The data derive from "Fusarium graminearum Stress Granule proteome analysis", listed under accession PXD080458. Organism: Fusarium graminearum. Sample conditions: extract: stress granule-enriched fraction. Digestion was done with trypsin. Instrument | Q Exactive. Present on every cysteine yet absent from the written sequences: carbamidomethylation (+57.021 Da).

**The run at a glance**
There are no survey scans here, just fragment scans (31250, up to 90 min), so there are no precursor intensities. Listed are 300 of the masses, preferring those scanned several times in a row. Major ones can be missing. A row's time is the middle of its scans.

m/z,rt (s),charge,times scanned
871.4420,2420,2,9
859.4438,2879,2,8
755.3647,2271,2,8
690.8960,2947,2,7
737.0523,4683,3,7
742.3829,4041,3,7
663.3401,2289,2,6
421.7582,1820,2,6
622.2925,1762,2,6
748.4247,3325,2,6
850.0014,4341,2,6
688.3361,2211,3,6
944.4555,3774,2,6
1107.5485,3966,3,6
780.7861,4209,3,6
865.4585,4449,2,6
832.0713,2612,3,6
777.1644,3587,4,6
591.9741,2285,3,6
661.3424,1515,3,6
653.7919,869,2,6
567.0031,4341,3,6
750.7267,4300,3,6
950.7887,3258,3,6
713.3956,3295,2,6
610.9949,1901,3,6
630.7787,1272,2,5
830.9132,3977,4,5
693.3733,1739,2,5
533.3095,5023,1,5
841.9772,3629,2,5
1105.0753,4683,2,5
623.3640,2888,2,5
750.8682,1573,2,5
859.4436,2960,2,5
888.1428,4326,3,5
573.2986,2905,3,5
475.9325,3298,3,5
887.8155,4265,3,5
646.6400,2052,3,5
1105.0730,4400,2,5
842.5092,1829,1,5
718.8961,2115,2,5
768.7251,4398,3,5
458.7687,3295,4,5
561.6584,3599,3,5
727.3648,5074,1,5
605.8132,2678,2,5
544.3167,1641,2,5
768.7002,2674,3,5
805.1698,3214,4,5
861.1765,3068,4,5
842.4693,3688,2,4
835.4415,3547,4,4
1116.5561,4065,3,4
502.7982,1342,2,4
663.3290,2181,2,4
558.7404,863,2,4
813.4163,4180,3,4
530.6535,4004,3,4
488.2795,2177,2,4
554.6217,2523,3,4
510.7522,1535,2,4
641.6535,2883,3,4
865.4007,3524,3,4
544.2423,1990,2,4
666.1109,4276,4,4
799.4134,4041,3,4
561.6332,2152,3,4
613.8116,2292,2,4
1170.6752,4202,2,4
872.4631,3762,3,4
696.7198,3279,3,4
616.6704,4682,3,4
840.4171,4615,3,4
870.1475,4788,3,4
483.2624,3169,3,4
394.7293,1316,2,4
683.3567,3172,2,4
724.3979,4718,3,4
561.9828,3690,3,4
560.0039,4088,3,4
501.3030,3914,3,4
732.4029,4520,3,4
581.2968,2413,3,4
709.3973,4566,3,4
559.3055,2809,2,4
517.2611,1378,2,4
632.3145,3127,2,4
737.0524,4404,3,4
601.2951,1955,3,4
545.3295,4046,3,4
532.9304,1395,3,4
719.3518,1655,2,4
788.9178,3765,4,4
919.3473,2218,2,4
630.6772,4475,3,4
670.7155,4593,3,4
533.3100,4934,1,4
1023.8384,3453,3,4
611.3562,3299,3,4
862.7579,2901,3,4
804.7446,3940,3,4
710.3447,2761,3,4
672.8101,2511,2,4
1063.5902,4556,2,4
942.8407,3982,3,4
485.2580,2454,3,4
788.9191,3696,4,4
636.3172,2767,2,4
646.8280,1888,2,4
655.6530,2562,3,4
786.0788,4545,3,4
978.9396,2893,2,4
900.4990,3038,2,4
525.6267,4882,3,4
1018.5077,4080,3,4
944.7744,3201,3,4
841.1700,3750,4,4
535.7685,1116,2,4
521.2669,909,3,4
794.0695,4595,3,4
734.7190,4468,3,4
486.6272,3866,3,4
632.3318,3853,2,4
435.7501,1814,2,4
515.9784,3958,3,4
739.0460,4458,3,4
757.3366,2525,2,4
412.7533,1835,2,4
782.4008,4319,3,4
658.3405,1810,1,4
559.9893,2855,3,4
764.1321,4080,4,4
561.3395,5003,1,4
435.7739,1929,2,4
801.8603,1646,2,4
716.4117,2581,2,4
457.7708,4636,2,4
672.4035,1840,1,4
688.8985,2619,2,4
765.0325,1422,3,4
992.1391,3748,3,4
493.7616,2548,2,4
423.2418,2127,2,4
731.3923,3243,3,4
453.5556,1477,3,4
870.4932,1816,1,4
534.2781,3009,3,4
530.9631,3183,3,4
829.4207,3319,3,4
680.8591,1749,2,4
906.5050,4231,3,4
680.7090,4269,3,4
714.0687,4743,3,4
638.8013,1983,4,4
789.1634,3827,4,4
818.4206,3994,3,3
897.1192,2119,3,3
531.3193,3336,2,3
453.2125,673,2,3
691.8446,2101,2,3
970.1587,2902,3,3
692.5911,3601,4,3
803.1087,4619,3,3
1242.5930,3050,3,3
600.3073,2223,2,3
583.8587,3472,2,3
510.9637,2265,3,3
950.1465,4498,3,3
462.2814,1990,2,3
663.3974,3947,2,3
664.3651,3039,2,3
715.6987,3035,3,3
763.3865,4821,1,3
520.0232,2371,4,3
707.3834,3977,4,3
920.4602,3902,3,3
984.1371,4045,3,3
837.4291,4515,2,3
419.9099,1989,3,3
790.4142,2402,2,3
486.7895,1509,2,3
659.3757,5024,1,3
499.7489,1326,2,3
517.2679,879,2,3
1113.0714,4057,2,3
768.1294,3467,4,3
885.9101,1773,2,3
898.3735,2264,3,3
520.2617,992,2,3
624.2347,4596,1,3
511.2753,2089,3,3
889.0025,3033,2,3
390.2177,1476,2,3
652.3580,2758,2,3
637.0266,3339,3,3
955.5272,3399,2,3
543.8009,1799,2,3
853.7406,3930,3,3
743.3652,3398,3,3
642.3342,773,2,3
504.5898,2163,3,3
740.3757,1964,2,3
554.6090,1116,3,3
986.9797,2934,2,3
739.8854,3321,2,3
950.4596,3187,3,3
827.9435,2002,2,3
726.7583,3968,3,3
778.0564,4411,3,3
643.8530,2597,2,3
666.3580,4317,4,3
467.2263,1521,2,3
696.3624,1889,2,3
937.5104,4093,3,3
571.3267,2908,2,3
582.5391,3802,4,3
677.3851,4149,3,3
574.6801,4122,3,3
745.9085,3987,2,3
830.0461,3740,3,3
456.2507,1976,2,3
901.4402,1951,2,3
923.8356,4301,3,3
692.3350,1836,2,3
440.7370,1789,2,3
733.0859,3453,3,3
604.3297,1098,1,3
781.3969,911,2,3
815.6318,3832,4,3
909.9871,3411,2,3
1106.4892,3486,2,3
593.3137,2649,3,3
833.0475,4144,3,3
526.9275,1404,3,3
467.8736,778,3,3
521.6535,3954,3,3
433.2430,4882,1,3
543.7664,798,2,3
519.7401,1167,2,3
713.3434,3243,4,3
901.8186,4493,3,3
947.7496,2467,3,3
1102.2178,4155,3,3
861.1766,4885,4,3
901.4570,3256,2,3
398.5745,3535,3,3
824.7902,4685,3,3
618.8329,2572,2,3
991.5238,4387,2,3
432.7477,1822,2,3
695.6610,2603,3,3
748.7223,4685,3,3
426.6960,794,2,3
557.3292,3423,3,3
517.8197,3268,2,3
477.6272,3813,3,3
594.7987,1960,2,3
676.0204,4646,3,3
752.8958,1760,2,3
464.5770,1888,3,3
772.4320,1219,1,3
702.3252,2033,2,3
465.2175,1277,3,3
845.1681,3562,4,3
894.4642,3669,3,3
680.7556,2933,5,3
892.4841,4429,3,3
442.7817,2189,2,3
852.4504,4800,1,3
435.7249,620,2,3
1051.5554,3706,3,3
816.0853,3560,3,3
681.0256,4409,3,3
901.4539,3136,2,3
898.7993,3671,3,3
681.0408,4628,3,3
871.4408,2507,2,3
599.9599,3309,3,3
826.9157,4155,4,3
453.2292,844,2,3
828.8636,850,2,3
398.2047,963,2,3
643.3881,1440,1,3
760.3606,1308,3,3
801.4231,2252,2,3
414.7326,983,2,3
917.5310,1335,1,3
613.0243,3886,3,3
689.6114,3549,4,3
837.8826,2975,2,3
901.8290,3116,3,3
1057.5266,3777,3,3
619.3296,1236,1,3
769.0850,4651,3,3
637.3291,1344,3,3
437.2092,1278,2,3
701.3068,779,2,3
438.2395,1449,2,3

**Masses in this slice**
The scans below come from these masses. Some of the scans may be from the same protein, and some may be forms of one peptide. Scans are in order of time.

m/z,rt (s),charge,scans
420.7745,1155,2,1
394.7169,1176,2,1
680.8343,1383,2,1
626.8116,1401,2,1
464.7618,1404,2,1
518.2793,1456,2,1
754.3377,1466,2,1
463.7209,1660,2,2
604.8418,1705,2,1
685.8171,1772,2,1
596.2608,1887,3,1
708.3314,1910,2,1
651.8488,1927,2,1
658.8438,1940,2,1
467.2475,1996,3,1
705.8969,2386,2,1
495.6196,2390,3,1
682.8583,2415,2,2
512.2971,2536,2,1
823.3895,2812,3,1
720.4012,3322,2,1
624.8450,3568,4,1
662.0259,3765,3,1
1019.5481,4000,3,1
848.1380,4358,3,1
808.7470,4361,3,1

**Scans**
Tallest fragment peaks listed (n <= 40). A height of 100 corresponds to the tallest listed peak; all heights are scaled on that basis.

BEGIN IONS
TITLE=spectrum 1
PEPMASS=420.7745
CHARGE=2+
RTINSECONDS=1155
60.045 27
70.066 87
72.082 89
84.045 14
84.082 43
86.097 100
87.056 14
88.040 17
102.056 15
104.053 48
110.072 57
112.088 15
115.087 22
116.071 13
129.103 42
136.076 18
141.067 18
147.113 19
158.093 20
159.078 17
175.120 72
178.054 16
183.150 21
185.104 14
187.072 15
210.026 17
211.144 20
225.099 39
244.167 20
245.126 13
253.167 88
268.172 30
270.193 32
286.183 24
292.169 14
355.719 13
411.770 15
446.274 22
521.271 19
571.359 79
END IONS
Peptide call: IRPIVSR (confidence 0.50)
Peak annotations: 60.045: Imm-S, 70.066: Imm-P, 72.082: Imm-V, 86.097: Imm-L/I, 112.088: Imm-R-17, 158.093: y1-17, 175.120: y1, 183.150: internal PI-28, 211.144: internal PI, 245.126: y2-17, 253.167: b2-17, 270.193: b2, 286.183: y5^2+, 355.719: y6-17^2+, 411.770: precursor-18^2+, 571.359: y5

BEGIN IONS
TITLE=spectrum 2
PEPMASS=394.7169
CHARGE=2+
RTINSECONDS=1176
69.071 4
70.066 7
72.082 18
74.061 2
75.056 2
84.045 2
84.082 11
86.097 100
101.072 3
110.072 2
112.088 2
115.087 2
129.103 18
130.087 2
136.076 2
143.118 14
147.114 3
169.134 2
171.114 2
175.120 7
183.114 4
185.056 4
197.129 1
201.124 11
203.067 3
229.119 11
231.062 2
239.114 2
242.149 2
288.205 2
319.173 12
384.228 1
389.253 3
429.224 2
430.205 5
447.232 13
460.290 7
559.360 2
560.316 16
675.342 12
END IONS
Peptide call: IDLQGSR (confidence 0.90)
Peak annotations: 84.045: Imm-Q-17, 86.097: Imm-L/I, 101.072: Imm-Q, 112.088: Imm-R-17, 175.120: y1, 201.124: a2, 229.119: b2, 242.149: internal LQ, 319.173: y3, 429.224: y4-18, 430.205: y4-17, 447.232: y4, 560.316: y5, 675.342: y6

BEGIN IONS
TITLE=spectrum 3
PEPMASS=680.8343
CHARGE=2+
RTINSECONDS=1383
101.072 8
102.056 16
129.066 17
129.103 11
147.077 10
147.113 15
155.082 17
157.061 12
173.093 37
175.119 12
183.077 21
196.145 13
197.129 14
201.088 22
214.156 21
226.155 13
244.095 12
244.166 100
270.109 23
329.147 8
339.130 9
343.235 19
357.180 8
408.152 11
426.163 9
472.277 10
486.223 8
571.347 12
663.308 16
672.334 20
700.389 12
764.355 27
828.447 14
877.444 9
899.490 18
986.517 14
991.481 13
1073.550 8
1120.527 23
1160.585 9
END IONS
Peptide call: EASSSAQEVEVPK (confidence 0.99)
Peak annotations: 101.072: Imm-Q, 102.056: a1, 129.103: y1-18, 147.113: y1, 173.093: a2, 183.077: b2-18, 197.129: internal VP, 201.088: b2, 226.155: y2-18, 244.166: y2, 270.109: b3-18, 329.147: internal AQE, 343.235: y3, 357.180: internal QEV, 472.277: y4, 486.223: internal QEVE, 571.347: y5, 700.389: y6, 828.447: y7, 899.490: y8, 986.517: y9, 1073.550: y10, 1160.585: y11

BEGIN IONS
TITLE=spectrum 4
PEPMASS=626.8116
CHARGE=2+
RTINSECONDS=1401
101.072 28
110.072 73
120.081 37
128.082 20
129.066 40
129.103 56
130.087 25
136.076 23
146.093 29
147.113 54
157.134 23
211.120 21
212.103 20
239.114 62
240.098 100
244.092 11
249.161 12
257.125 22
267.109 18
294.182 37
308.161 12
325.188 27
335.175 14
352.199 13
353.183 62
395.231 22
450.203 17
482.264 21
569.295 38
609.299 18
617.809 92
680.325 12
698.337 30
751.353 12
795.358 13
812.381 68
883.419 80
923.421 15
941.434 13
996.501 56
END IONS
Peptide call: QQLANESSTFK (confidence 0.99)
Peak annotations: 101.072: a1, 120.081: Imm-F, 129.103: y1-18, 130.087: y1-17, 147.113: y1, 239.114: b2-18, 240.098: b2-17, 244.092: internal NE, 257.125: b2, 294.182: y2, 352.199: b3-18, 353.183: b3-17, 395.231: y3, 482.264: y4, 569.295: y5, 617.809: precursor-18^2+, 680.325: y6-18, 698.337: y6, 795.358: y7-17, 812.381: y7, 883.419: y8, 941.434: b9-18, 996.501: y9

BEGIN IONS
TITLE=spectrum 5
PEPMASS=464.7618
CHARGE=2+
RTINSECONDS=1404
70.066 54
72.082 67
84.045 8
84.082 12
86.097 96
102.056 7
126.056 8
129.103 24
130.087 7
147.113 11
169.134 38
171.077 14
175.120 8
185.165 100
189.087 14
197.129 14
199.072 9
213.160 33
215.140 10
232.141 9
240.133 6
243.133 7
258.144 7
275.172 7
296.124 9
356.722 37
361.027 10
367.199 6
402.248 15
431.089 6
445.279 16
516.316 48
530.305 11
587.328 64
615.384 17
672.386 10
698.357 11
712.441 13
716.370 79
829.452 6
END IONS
Peptide call: VLEGGAGIGR (confidence 0.90)
Peak annotations: 72.082: Imm-V, 84.045: Imm-E-18, 86.097: Imm-L/I, 102.056: Imm-E, 175.120: y1, 185.165: a2, 213.160: b2, 215.140: internal LE-28, 232.141: y2, 243.133: internal LE, 402.248: y4, 530.305: y6, 587.328: y7, 698.357: y8-18, 716.370: y8, 829.452: y9
Apparently also in the isolation window: ESPVAGLQK (2+, m/z 464.76): 147.113: y1, 275.172: y2, 445.279: y4, 516.316: y5, 615.384: y6, 712.441: y7

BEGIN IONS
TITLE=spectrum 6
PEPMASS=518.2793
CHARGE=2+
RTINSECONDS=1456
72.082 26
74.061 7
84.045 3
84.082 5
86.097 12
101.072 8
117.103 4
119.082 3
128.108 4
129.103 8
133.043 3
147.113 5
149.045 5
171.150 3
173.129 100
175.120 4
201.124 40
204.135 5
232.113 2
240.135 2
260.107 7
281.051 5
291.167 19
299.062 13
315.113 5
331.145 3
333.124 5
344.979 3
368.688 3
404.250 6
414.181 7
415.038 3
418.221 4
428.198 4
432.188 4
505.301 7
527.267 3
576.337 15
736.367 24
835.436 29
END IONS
Peptide call: TVVCATISGK (confidence 0.99)
Peak annotations: 72.082: Imm-V, 74.061: a1, 84.082: Imm-K-17, 86.097: Imm-L/I, 129.103: y1-18, 133.043: Imm-C(cam), 147.113: y1, 173.129: a2, 201.124: b2, 204.135: y2, 232.113: internal VC-28, 260.107: internal VC, 291.167: y3, 315.113: internal CAT-18, 331.145: internal VCA, 333.124: internal CAT, 368.688: y7^2+, 404.250: y4, 418.221: y8^2+, 505.301: y5, 576.337: y6, 736.367: y7, 835.436: y8

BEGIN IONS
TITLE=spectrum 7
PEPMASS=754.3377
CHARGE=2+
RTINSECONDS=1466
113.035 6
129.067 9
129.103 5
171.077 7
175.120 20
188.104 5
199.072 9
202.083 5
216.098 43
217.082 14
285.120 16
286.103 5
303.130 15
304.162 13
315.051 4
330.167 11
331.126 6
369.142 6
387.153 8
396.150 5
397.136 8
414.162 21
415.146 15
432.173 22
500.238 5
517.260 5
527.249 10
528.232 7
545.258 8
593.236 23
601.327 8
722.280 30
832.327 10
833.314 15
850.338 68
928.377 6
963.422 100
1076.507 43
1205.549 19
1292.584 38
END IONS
Peptide call: TNSEIIQECEER (confidence 0.99)
Peak annotations: 175.120: y1, 188.104: a2, 199.072: b2-17, 202.083: internal NS, 216.098: b2, 217.082: internal SE, 285.120: b3-18, 286.103: b3-17, 303.130: b3, 304.162: y2, 330.167: internal SEI, 331.126: internal NSE, 414.162: b4-18, 415.146: b4-17, 432.173: b4, 517.260: a5, 527.249: b5-18, 528.232: b5-17, 545.258: b5, 593.236: y4, 722.280: y5, 832.327: y6-18, 833.314: y6-17, 850.338: y6, 963.422: y7, 1076.507: y8, 1205.549: y9, 1292.584: y10

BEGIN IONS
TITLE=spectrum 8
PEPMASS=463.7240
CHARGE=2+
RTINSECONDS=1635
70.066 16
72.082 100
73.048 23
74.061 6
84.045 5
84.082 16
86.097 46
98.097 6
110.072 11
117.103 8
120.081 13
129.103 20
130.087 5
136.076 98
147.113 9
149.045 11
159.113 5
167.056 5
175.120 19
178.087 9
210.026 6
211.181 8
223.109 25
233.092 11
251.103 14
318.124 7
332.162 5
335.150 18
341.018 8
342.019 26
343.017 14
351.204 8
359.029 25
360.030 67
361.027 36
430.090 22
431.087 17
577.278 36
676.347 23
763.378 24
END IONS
Peptide call: YSVLECR (confidence 0.99)
Peak annotations: 72.082: Imm-V, 84.045: Imm-E-18, 86.097: Imm-L/I, 136.076: Imm-Y, 175.120: y1, 223.109: a2, 233.092: b2-18, 251.103: b2, 318.124: y2-17, 332.162: b3-18, 335.150: y2, 577.278: y4, 676.347: y5, 763.378: y6

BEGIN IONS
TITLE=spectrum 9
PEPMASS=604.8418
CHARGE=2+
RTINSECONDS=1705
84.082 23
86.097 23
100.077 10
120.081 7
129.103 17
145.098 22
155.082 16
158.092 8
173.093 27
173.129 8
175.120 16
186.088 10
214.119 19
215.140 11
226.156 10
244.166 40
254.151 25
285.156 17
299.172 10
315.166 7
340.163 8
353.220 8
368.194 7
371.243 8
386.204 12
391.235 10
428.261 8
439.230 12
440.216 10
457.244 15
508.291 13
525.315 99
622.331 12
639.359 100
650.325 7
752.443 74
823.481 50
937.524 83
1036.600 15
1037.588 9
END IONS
Peptide call: ATVNAINPGPVR (confidence 0.99)
Peak annotations: 86.097: Imm-L/I, 145.098: a2, 155.082: b2-18, 158.092: y1-17, 173.093: b2, 175.120: y1, 186.088: internal NA, 214.119: internal VN, 244.166: a3, 254.151: b3-18, 285.156: internal VNA, 299.172: internal NAI, 315.166: internal TVN, 368.194: b4-18, 371.243: y3, 386.204: b4, 428.261: y4, 439.230: b5-18, 440.216: b5-17, 457.244: b5, 508.291: y5-17, 525.315: y5, 622.331: y6-17, 639.359: y6, 752.443: y7, 823.481: y8, 937.524: y9, 1036.600: y10

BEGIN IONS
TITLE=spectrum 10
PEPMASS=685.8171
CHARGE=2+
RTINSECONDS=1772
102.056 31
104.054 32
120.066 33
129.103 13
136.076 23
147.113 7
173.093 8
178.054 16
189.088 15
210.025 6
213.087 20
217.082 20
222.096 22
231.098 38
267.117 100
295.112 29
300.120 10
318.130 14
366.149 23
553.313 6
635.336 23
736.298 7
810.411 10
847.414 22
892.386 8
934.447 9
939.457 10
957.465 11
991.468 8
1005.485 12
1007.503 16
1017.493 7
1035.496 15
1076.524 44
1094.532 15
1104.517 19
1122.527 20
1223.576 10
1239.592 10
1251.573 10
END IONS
Peptide call: MYALRPDSTSET (confidence 0.99)
Peak annotations: 102.056: y1-18, 104.054: Imm-M, 120.066: y1, 136.076: Imm-Y, 189.088: internal ST, 213.087: internal PD, 217.082: internal SE, 231.098: y2-18, 267.117: a2, 295.112: b2, 300.120: internal PDS, 318.130: y3-18, 366.149: b3, 635.336: b5, 736.298: y7, 847.414: b7, 934.447: b8, 1005.485: y9, 1007.503: a9, 1017.493: b9-18, 1035.496: b9, 1076.524: y10, 1094.532: a10, 1104.517: b10-18, 1122.527: b10, 1223.576: a11, 1239.592: y11, 1251.573: b11

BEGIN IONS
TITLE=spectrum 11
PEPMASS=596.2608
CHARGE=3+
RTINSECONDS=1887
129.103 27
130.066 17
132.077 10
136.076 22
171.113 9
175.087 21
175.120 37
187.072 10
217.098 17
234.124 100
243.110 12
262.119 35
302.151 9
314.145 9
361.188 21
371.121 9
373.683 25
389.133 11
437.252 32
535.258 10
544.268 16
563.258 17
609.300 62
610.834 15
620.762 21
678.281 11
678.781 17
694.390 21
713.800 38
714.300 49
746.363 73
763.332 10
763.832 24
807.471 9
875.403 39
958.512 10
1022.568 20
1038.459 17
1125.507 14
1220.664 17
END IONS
Peptide call: NFVADDSYEHGDYVR (confidence 0.99)
Peak annotations: 136.076: Imm-Y, 171.113: internal VA, 175.120: y1, 187.072: internal AD, 234.124: a2, 262.119: b2, 361.188: b3, 373.683: y6^2+, 389.133: internal ADDS, 437.252: y3, 535.258: y4-17, 563.258: y9^2+, 609.300: y5, 620.762: y10^2+, 678.281: y11^2+, 678.781: y11^2+ iso1, 713.800: y12^2+, 714.300: y12^2+ iso1, 746.363: y6, 763.332: y13^2+, 875.403: y7, 1038.459: y8, 1125.507: y9

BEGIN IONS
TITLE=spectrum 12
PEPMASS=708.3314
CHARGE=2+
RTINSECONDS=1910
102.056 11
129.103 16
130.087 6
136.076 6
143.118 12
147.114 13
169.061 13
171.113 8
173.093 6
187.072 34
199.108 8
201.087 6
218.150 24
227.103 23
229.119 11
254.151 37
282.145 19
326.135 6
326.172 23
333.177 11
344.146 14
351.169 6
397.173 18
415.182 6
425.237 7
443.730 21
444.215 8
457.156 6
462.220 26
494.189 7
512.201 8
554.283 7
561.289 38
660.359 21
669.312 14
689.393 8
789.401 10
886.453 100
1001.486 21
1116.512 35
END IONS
Peptide call: EGIDDPEVVEDAK (confidence 0.99)
Peak annotations: 102.056: a1, 129.103: y1-18, 130.087: y1-17, 143.118: internal GI-28, 147.114: y1, 169.061: b2-18, 171.113: internal GI, 187.072: b2, 199.108: internal PE-28, 218.150: y2, 227.103: internal PE, 229.119: internal ID, 282.145: b3-18, 326.172: internal PEV, 333.177: y3, 344.146: internal IDD, 397.173: b4-18, 415.182: b4, 425.237: internal PEVV, 443.730: y8^2+, 457.156: internal DDPE, 462.220: y4, 512.201: b5-18, 554.283: internal PEVVE, 561.289: y5, 660.359: y6, 669.312: internal PEVVED, 789.401: y7, 886.453: y8, 1001.486: y9, 1116.512: y10

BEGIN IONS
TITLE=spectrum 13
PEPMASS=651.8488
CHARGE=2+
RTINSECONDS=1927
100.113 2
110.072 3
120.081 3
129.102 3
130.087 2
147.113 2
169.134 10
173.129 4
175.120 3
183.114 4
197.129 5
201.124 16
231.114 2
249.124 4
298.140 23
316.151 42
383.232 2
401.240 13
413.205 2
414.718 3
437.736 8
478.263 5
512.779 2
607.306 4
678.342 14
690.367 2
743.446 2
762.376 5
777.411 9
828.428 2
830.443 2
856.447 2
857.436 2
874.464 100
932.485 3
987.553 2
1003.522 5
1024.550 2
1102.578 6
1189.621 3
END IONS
Peptide call: LSDIPVAETTTR (confidence 0.99)
Peak annotations: 169.134: internal PV-28, 173.129: a2, 175.120: y1, 183.114: b2-18, 197.129: internal PV, 201.124: b2, 298.140: b3-18, 316.151: b3, 413.205: internal SDIP, 437.736: y8^2+, 478.263: y4, 607.306: y5, 678.342: y6, 777.411: y7, 856.447: y8-18, 857.436: y8-17, 874.464: y8, 987.553: y9, 1102.578: y10

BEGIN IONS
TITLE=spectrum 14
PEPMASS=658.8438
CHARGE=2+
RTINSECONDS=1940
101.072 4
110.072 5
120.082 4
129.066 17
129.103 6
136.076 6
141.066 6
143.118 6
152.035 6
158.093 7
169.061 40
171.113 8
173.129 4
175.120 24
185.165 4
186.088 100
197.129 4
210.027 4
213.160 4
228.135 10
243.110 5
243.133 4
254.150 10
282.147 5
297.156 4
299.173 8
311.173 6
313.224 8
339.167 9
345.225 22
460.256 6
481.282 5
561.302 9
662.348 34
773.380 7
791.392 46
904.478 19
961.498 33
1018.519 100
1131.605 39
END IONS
Peptide call: GQLGGLETTDAVR (confidence 0.99)
Peak annotations: 101.072: Imm-Q, 143.118: internal LG-28, 158.093: a2, 169.061: b2-17, 171.113: internal LG, 175.120: y1, 186.088: b2, 228.135: internal LGG, 243.133: internal LE, 282.147: b3-17, 299.173: b3, 339.167: b4-17, 345.225: y3, 460.256: y4, 561.302: y5, 662.348: y6, 773.380: y7-18, 791.392: y7, 904.478: y8, 961.498: y9, 1018.519: y10, 1131.605: y11

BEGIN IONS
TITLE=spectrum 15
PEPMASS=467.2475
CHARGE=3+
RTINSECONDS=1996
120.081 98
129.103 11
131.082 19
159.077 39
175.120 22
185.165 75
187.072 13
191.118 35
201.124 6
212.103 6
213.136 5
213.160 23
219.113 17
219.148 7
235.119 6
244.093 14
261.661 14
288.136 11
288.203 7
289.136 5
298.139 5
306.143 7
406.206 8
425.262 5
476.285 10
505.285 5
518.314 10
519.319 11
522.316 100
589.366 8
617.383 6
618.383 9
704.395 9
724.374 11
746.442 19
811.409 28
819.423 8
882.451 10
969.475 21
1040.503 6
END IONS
Peptide call: LVFASASSDPHIR (confidence 0.99)
Peak annotations: 120.081: Imm-F, 131.082: internal AS-28, 159.077: internal AS, 175.120: y1, 185.165: a2, 191.118: internal FA-28, 213.136: y3^2+, 213.160: b2, 219.113: internal FA, 235.119: internal PH, 261.661: y4^2+, 288.136: internal FAS-18, 288.203: y2, 306.143: internal FAS, 406.206: y7^2+, 425.262: y3, 505.285: y4-17, 522.316: y4, 724.374: y6, 811.409: y7, 882.451: y8, 969.475: y9, 1040.503: y10

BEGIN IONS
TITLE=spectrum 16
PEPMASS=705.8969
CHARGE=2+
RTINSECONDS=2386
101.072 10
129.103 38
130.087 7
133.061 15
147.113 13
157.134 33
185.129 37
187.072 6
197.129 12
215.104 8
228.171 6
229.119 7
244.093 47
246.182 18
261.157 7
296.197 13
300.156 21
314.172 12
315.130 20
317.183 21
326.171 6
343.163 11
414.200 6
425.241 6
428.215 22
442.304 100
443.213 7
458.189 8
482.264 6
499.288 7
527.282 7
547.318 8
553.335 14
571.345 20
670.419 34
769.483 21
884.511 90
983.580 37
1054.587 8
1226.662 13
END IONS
Peptide call: LADQVDVVEPVVK (confidence 0.99)
Peak annotations: 101.072: Imm-Q, 129.103: y1-18, 130.087: y1-17, 147.113: y1, 157.134: a2, 185.129: b2, 187.072: internal AD, 197.129: internal PV, 215.104: internal VD, 228.171: y2-18, 229.119: internal VE, 244.093: internal DQ, 246.182: y2, 296.197: internal PVV, 300.156: b3, 314.172: internal VDV, 315.130: internal ADQ, 326.171: internal VEP, 343.163: internal DQV, 414.200: internal ADQV, 425.241: internal VVEP, 428.215: b4, 442.304: y4, 443.213: internal DVVE, 458.189: internal DQVD, 499.288: a5, 527.282: b5, 547.318: y10-18^2+, 553.335: y5-18, 571.345: y5, 670.419: y6, 769.483: y7, 884.511: y8, 983.580: y9, 1226.662: y11

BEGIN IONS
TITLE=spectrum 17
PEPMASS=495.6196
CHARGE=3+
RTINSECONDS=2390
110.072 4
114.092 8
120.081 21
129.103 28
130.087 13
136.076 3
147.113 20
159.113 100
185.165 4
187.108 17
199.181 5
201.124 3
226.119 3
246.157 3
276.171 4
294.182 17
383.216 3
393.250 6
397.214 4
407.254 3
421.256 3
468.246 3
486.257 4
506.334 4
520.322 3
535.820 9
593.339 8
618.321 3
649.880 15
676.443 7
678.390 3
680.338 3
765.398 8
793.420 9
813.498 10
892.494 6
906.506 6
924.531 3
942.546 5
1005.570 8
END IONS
Peptide call: SVLDKEHGIIVFK (confidence 0.99)
Peak annotations: 110.072: Imm-H, 120.081: Imm-F, 129.103: y1-18, 130.087: y1-17, 147.113: y1, 159.113: a2, 187.108: b2, 276.171: y2-18, 294.182: y2, 393.250: y3, 397.214: b4-18, 407.254: y7^2+, 421.256: internal HGII, 486.257: internal LDKE, 506.334: y4, 535.820: y9^2+, 593.339: y10^2+, 649.880: y11^2+, 676.443: y6, 813.498: y7, 924.531: y8-18, 942.546: y8

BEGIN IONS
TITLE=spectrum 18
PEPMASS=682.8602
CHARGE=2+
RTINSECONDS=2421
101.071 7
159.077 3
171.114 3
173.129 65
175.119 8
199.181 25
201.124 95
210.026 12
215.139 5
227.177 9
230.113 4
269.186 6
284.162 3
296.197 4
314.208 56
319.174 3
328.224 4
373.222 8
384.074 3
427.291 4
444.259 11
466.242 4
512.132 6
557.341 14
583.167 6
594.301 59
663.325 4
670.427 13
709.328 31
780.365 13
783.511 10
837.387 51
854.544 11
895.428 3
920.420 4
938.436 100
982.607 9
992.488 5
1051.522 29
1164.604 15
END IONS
Peptide call: SLLQETLNAGYR (confidence 0.25)
Peak annotations: 101.071: Imm-Q, 173.129: a2, 175.119: y1, 201.124: b2, 296.197: b3-18, 314.208: b3, 466.242: y4, 1051.522: y9, 1164.604: y10

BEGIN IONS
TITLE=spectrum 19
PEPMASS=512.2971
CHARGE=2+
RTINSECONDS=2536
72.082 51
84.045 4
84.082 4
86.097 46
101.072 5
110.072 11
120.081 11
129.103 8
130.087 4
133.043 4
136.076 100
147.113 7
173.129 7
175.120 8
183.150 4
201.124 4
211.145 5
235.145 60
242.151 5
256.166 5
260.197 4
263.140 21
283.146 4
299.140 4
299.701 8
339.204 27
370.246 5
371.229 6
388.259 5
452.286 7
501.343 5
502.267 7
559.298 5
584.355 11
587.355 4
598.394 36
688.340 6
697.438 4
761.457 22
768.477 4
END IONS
Peptide call: VYYPLQIK (confidence 0.99)
Peak annotations: 72.082: Imm-V, 84.045: Imm-Q-17, 84.082: Imm-K-17, 86.097: Imm-L/I, 101.072: Imm-Q, 129.103: y1-18, 130.087: y1-17, 136.076: Imm-Y, 147.113: y1, 183.150: internal PL-28, 211.145: internal PL, 235.145: a2, 242.151: internal LQ, 260.197: y2, 263.140: b2, 299.701: y5^2+, 339.204: internal PLQ, 370.246: y3-18, 371.229: y3-17, 388.259: y3, 452.286: internal PLQI, 501.343: y4, 502.267: internal YPLQ, 598.394: y5, 761.457: y6

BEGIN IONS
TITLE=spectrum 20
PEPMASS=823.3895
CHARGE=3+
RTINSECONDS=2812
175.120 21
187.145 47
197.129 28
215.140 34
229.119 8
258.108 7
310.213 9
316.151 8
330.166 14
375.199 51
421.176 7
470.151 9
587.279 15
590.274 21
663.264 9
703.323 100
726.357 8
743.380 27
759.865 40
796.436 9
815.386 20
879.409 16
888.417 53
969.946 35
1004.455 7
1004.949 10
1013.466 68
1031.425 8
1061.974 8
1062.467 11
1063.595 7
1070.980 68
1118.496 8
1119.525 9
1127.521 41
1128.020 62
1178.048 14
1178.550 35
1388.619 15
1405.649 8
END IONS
Peptide call: ITLDSYEQLPESFSDRPDAER (confidence 0.99)
Peak annotations: 175.120: y1, 187.145: a2, 197.129: b2-18, 215.140: b2, 229.119: internal LD, 258.108: internal EQ, 310.213: b3-18, 316.151: internal LDS, 330.166: internal TLD, 375.199: y3, 421.176: internal YEQ, 587.279: y5, 590.274: y10^2+, 663.264: internal PESFSD, 703.323: y12^2+, 726.357: y6-17, 743.380: y6, 759.865: y13^2+, 815.386: y14-17^2+, 879.409: y15-18^2+, 888.417: y15^2+, 969.946: y16^2+, 1004.455: y17-18^2+, 1004.949: y17-17^2+, 1013.466: y17^2+, 1061.974: y18-18^2+, 1062.467: y18-17^2+, 1070.980: y18^2+, 1127.521: y19^2+, 1128.020: y19^2+ iso1, 1178.048: y20^2+, 1178.550: y20^2+ iso1, 1388.619: y12-17, 1405.649: y12

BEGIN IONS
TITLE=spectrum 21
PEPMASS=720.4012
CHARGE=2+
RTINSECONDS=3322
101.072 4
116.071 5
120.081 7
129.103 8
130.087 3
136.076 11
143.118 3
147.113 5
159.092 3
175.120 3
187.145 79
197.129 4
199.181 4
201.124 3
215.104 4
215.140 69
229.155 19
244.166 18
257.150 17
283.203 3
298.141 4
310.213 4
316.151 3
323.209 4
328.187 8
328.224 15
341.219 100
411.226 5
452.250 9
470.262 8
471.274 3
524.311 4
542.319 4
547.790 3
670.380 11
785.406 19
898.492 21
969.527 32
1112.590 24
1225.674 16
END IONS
Peptide call: TLIMEYTGKQKK (confidence 0.55)
Peak annotations: 101.072: Imm-Q, 129.103: y1-18, 130.087: y1-17, 136.076: Imm-Y, 147.113: y1, 187.145: a2, 197.129: b2-18, 215.140: b2, 310.213: b3-18, 328.224: b3, 547.790: y9-18^2+, 1112.590: y9, 1225.674: y10

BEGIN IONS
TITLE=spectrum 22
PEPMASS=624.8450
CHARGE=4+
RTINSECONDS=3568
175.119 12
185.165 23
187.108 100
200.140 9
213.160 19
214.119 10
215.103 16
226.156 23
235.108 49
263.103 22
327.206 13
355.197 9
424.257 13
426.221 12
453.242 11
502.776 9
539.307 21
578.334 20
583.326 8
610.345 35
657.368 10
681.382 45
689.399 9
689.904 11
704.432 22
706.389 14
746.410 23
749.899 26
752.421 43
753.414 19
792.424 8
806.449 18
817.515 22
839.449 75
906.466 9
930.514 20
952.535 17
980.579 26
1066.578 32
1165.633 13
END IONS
Peptide call: DVPKPTPGPTEVLVNLSAAALNHR (confidence 0.99)
Peak annotations: 175.119: y1, 185.165: internal VL-28, 187.108: a2, 213.160: internal VL, 214.119: internal VN, 215.103: b2, 226.156: internal PK, 424.257: internal PKPT, 426.221: y3, 539.307: y4, 578.334: internal PKPTPG, 583.326: y11^2+, 610.345: y5, 657.368: b13-18^2+, 681.382: y6, 689.399: y13^2+, 689.904: y13^2+ iso1, 752.421: y7, 792.424: b8, 839.449: y8, 952.535: y9, 1066.578: y10, 1165.633: y11

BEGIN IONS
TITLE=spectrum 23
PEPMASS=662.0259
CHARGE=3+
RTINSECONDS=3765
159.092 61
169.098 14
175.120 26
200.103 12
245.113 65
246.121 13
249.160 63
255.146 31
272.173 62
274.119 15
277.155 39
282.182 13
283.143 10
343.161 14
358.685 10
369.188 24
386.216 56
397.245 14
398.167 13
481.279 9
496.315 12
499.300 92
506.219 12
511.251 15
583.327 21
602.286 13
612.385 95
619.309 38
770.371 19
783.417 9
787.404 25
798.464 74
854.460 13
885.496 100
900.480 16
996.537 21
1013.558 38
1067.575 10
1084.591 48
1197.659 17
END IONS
Peptide call: IYLDNPALAQSWLLNPR (confidence 0.99)
Peak annotations: 159.092: Imm-W, 169.098: internal PA, 175.120: y1, 200.103: internal AQ, 249.160: a2, 255.146: y2-17, 272.173: y2, 274.119: internal SW, 277.155: b2, 282.182: internal PAL, 283.143: internal NPA, 343.161: internal LDN, 369.188: y3-17, 386.216: y3, 398.167: internal DNPA, 481.279: internal PALAQ, 499.300: y4, 602.286: b5-17, 612.385: y5, 619.309: b5, 770.371: b7-17, 787.404: b7, 798.464: y6, 854.460: y15^2+, 885.496: y7, 900.480: b8, 996.537: y8-17, 1013.558: y8, 1067.575: y9-17, 1084.591: y9

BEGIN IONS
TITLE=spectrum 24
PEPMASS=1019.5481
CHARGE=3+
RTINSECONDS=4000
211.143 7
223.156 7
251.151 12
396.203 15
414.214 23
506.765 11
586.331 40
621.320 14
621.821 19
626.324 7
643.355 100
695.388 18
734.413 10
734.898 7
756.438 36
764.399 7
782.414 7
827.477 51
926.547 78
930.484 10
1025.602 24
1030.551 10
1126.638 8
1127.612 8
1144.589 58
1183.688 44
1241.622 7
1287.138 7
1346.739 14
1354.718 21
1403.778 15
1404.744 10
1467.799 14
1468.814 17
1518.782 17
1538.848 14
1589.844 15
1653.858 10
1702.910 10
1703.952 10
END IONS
Peptide call: HLYPAISFTNPILADGYGTVVALGPNVTR (confidence 0.99)
Peak annotations: 211.143: internal PI, 223.156: a2, 251.151: b2, 396.203: b3-18, 414.214: b3, 506.765: b9-18^2+, 586.331: y5, 621.320: b11^2+, 621.821: b11^2+ iso1, 626.324: y6-17, 643.355: y6, 695.388: b6, 734.413: b13^2+, 756.438: y7, 764.399: b7-18, 782.414: b7, 827.477: y8, 926.547: y9, 1025.602: y10, 1030.551: b9, 1126.638: y11, 1144.589: b10, 1183.688: y12, 1241.622: b11, 1346.739: y13, 1354.718: b12, 1403.778: y14, 1467.799: b13, 1468.814: b13 iso1, 1518.782: y15, 1538.848: b14, 1589.844: y16, 1653.858: b15, 1702.910: y17

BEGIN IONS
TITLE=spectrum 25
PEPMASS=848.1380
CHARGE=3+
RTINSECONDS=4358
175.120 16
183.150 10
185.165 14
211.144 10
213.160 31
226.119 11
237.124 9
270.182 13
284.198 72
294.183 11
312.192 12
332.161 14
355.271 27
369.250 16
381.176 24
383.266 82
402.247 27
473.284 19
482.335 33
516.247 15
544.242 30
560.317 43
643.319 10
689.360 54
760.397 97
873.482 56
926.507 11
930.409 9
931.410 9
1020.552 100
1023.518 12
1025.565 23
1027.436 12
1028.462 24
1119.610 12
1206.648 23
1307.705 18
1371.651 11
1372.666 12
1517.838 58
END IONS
Peptide call: VLAVVPDPAYPLTSVFIAESAGAVR (confidence 0.99)
Peak annotations: 175.120: y1, 183.150: internal PL-28, 185.165: a2, 211.144: internal PL, 213.160: b2, 270.182: internal AVV, 284.198: b3, 294.183: internal PLT-18, 312.192: internal PLT, 332.161: internal PAY, 355.271: a4, 381.176: internal PDPA, 383.266: b4, 402.247: y4, 473.284: y5, 482.335: b5, 544.242: internal PDPAY, 560.317: y6, 689.360: y7, 760.397: y8, 873.482: y9, 1020.552: y10, 1025.565: b10, 1119.610: y11, 1206.648: y12, 1307.705: y13, 1517.838: y15

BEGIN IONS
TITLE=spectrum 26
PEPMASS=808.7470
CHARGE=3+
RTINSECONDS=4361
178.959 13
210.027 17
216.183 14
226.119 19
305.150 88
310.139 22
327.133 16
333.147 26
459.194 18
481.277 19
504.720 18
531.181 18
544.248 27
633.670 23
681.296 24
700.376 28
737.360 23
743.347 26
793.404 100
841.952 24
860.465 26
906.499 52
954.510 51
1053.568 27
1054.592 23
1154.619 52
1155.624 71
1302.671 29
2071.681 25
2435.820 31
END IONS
Peptide call: no confident match

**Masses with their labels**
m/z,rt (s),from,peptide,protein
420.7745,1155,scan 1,IRPIVSR (only a guess),"Enoyl reductase (ER) domain-containing protein (A0A4E9EBV7), if the peptide is right"
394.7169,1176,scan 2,IDLQGSR,Alpha N-terminal protein methyltransferase 1 (A0A2H3H9C0)
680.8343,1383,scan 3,EASSSAQEVEVPK,UBC core domain-containing protein (A0A2H3HU69)
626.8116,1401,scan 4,QQLANESSTFK,UBC core domain-containing protein (A0A2H3HU69)
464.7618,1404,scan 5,VLEGGAGIGR,Alpha N-terminal protein methyltransferase 1 (A0A2H3H9C0)
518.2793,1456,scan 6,TVVCATISGK,Uncharacterized protein (A0A2H3H1H2)
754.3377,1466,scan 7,TNSEIIQECEER,UBC core domain-containing protein (A0A2H3HU69)
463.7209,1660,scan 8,YSVLECR,Uncharacterized protein (A0A2H3HNC1)
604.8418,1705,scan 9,ATVNAINPGPVR,Ketoreductase domain-containing protein (A0A4E9D2D4)
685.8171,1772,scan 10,MYALRPDSTSET,Alpha N-terminal protein methyltransferase 1 (A0A2H3H9C0)
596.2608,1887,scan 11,NFVADDSYEHGDYVR,Uncharacterized protein (A0A2H3H1H2)
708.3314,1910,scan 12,EGIDDPEVVEDAK,Ketoreductase domain-containing protein (A0A4E9D2D4)
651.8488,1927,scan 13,LSDIPVAETTTR,Uncharacterized protein (A0A2H3HNC1)
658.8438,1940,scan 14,GQLGGLETTDAVR,UBC core domain-containing protein (A0A2H3HU69)
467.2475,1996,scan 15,LVFASASSDPHIR,Uncharacterized protein (A0A2H3H1H2)
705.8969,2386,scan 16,LADQVDVVEPVVK,Alpha N-terminal protein methyltransferase 1 (A0A2H3H9C0)
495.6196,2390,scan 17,SVLDKEHGIIVFK,Alpha N-terminal protein methyltransferase 1 (A0A2H3H9C0)
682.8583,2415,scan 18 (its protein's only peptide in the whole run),SLLQETLNAGYR (only a guess),"Mandelate racemase/muconate lactonizing enzyme C-terminal domain-containing protein (A0A2H3GMZ6), if the peptide is right (rests on one peptide)"
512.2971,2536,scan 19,VYYPLQIK,Enoyl reductase (ER) domain-containing protein (A0A4E9EBV7)
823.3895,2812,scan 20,ITLDSYEQLPESFSDRPDAER,Uncharacterized protein (A0A2H3H1H2)
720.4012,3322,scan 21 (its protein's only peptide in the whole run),TLIMEYTGKQKK (uncertain),"Rho1 guanine nucleotide exchange factor 3 (A0A2H3G8K6), if the peptide is right (rests on one peptide)"
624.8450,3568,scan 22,DVPKPTPGPTEVLVNLSAAALNHR,Enoyl reductase (ER) domain-containing protein (A0A4E9EBV7)
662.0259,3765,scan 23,IYLDNPALAQSWLLNPR,Uncharacterized protein (A0A2H3HNC1)
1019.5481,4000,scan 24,HLYPAISFTNPILADGYGTVVALGPNVTR,Enoyl reductase (ER) domain-containing protein (A0A4E9EBV7)
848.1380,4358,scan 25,VLAVVPDPAYPLTSVFIAESAGAVR,Uncharacterized protein (A0A2H3H1H2)
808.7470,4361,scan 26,unknown,-

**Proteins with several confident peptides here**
- Scans 2, 5, 10, 16 and 17: 5 peptides of Alpha N-terminal protein methyltransferase 1 (FUG_LOCUS477732, A0A2H3H9C0, Gibberella zeae). These scans cover residues 46-52, 72-81, 90-102, 158-170 and 228-239 of its 239 residues.
- Scans 3, 4, 7 and 14: 4 peptides of UBC core domain-containing protein (FUG_LOCUS343216, A0A2H3HU69, Gibberella zeae). These scans cover residues 127-150, 157-168 and 171-183 of its 309 residues.
- Scans 6, 11, 15, 20 and 25: 5 peptides of Uncharacterized protein (FUG_LOCUS474708, A0A2H3H1H2, Gibberella zeae). These scans cover residues 40-64, 129-138, 189-201, 205-225 and 266-280 of its 393 residues.
- Scans 8, 13 and 23: 3 peptides of Uncharacterized protein (MDCFG202_LOCUS496259, A0A2H3HNC1, Gibberella zeae). These scans cover residues 13-36 and 147-158 of its 280 residues.
- Scans 9 and 12: 2 peptides of Ketoreductase domain-containing protein (FUG_LOCUS34987, A0A4E9D2D4, Gibberella zeae). These scans cover residues 184-195 and 224-236 of its 451 residues.
- Scans 19, 22 and 24: 3 peptides of Enoyl reductase (ER) domain-containing protein (FUG_LOCUS356187, A0A4E9EBV7, Gibberella zeae). These scans cover residues 18-49 and 56-84 of its 364 residues. Scan 1 may belong here too.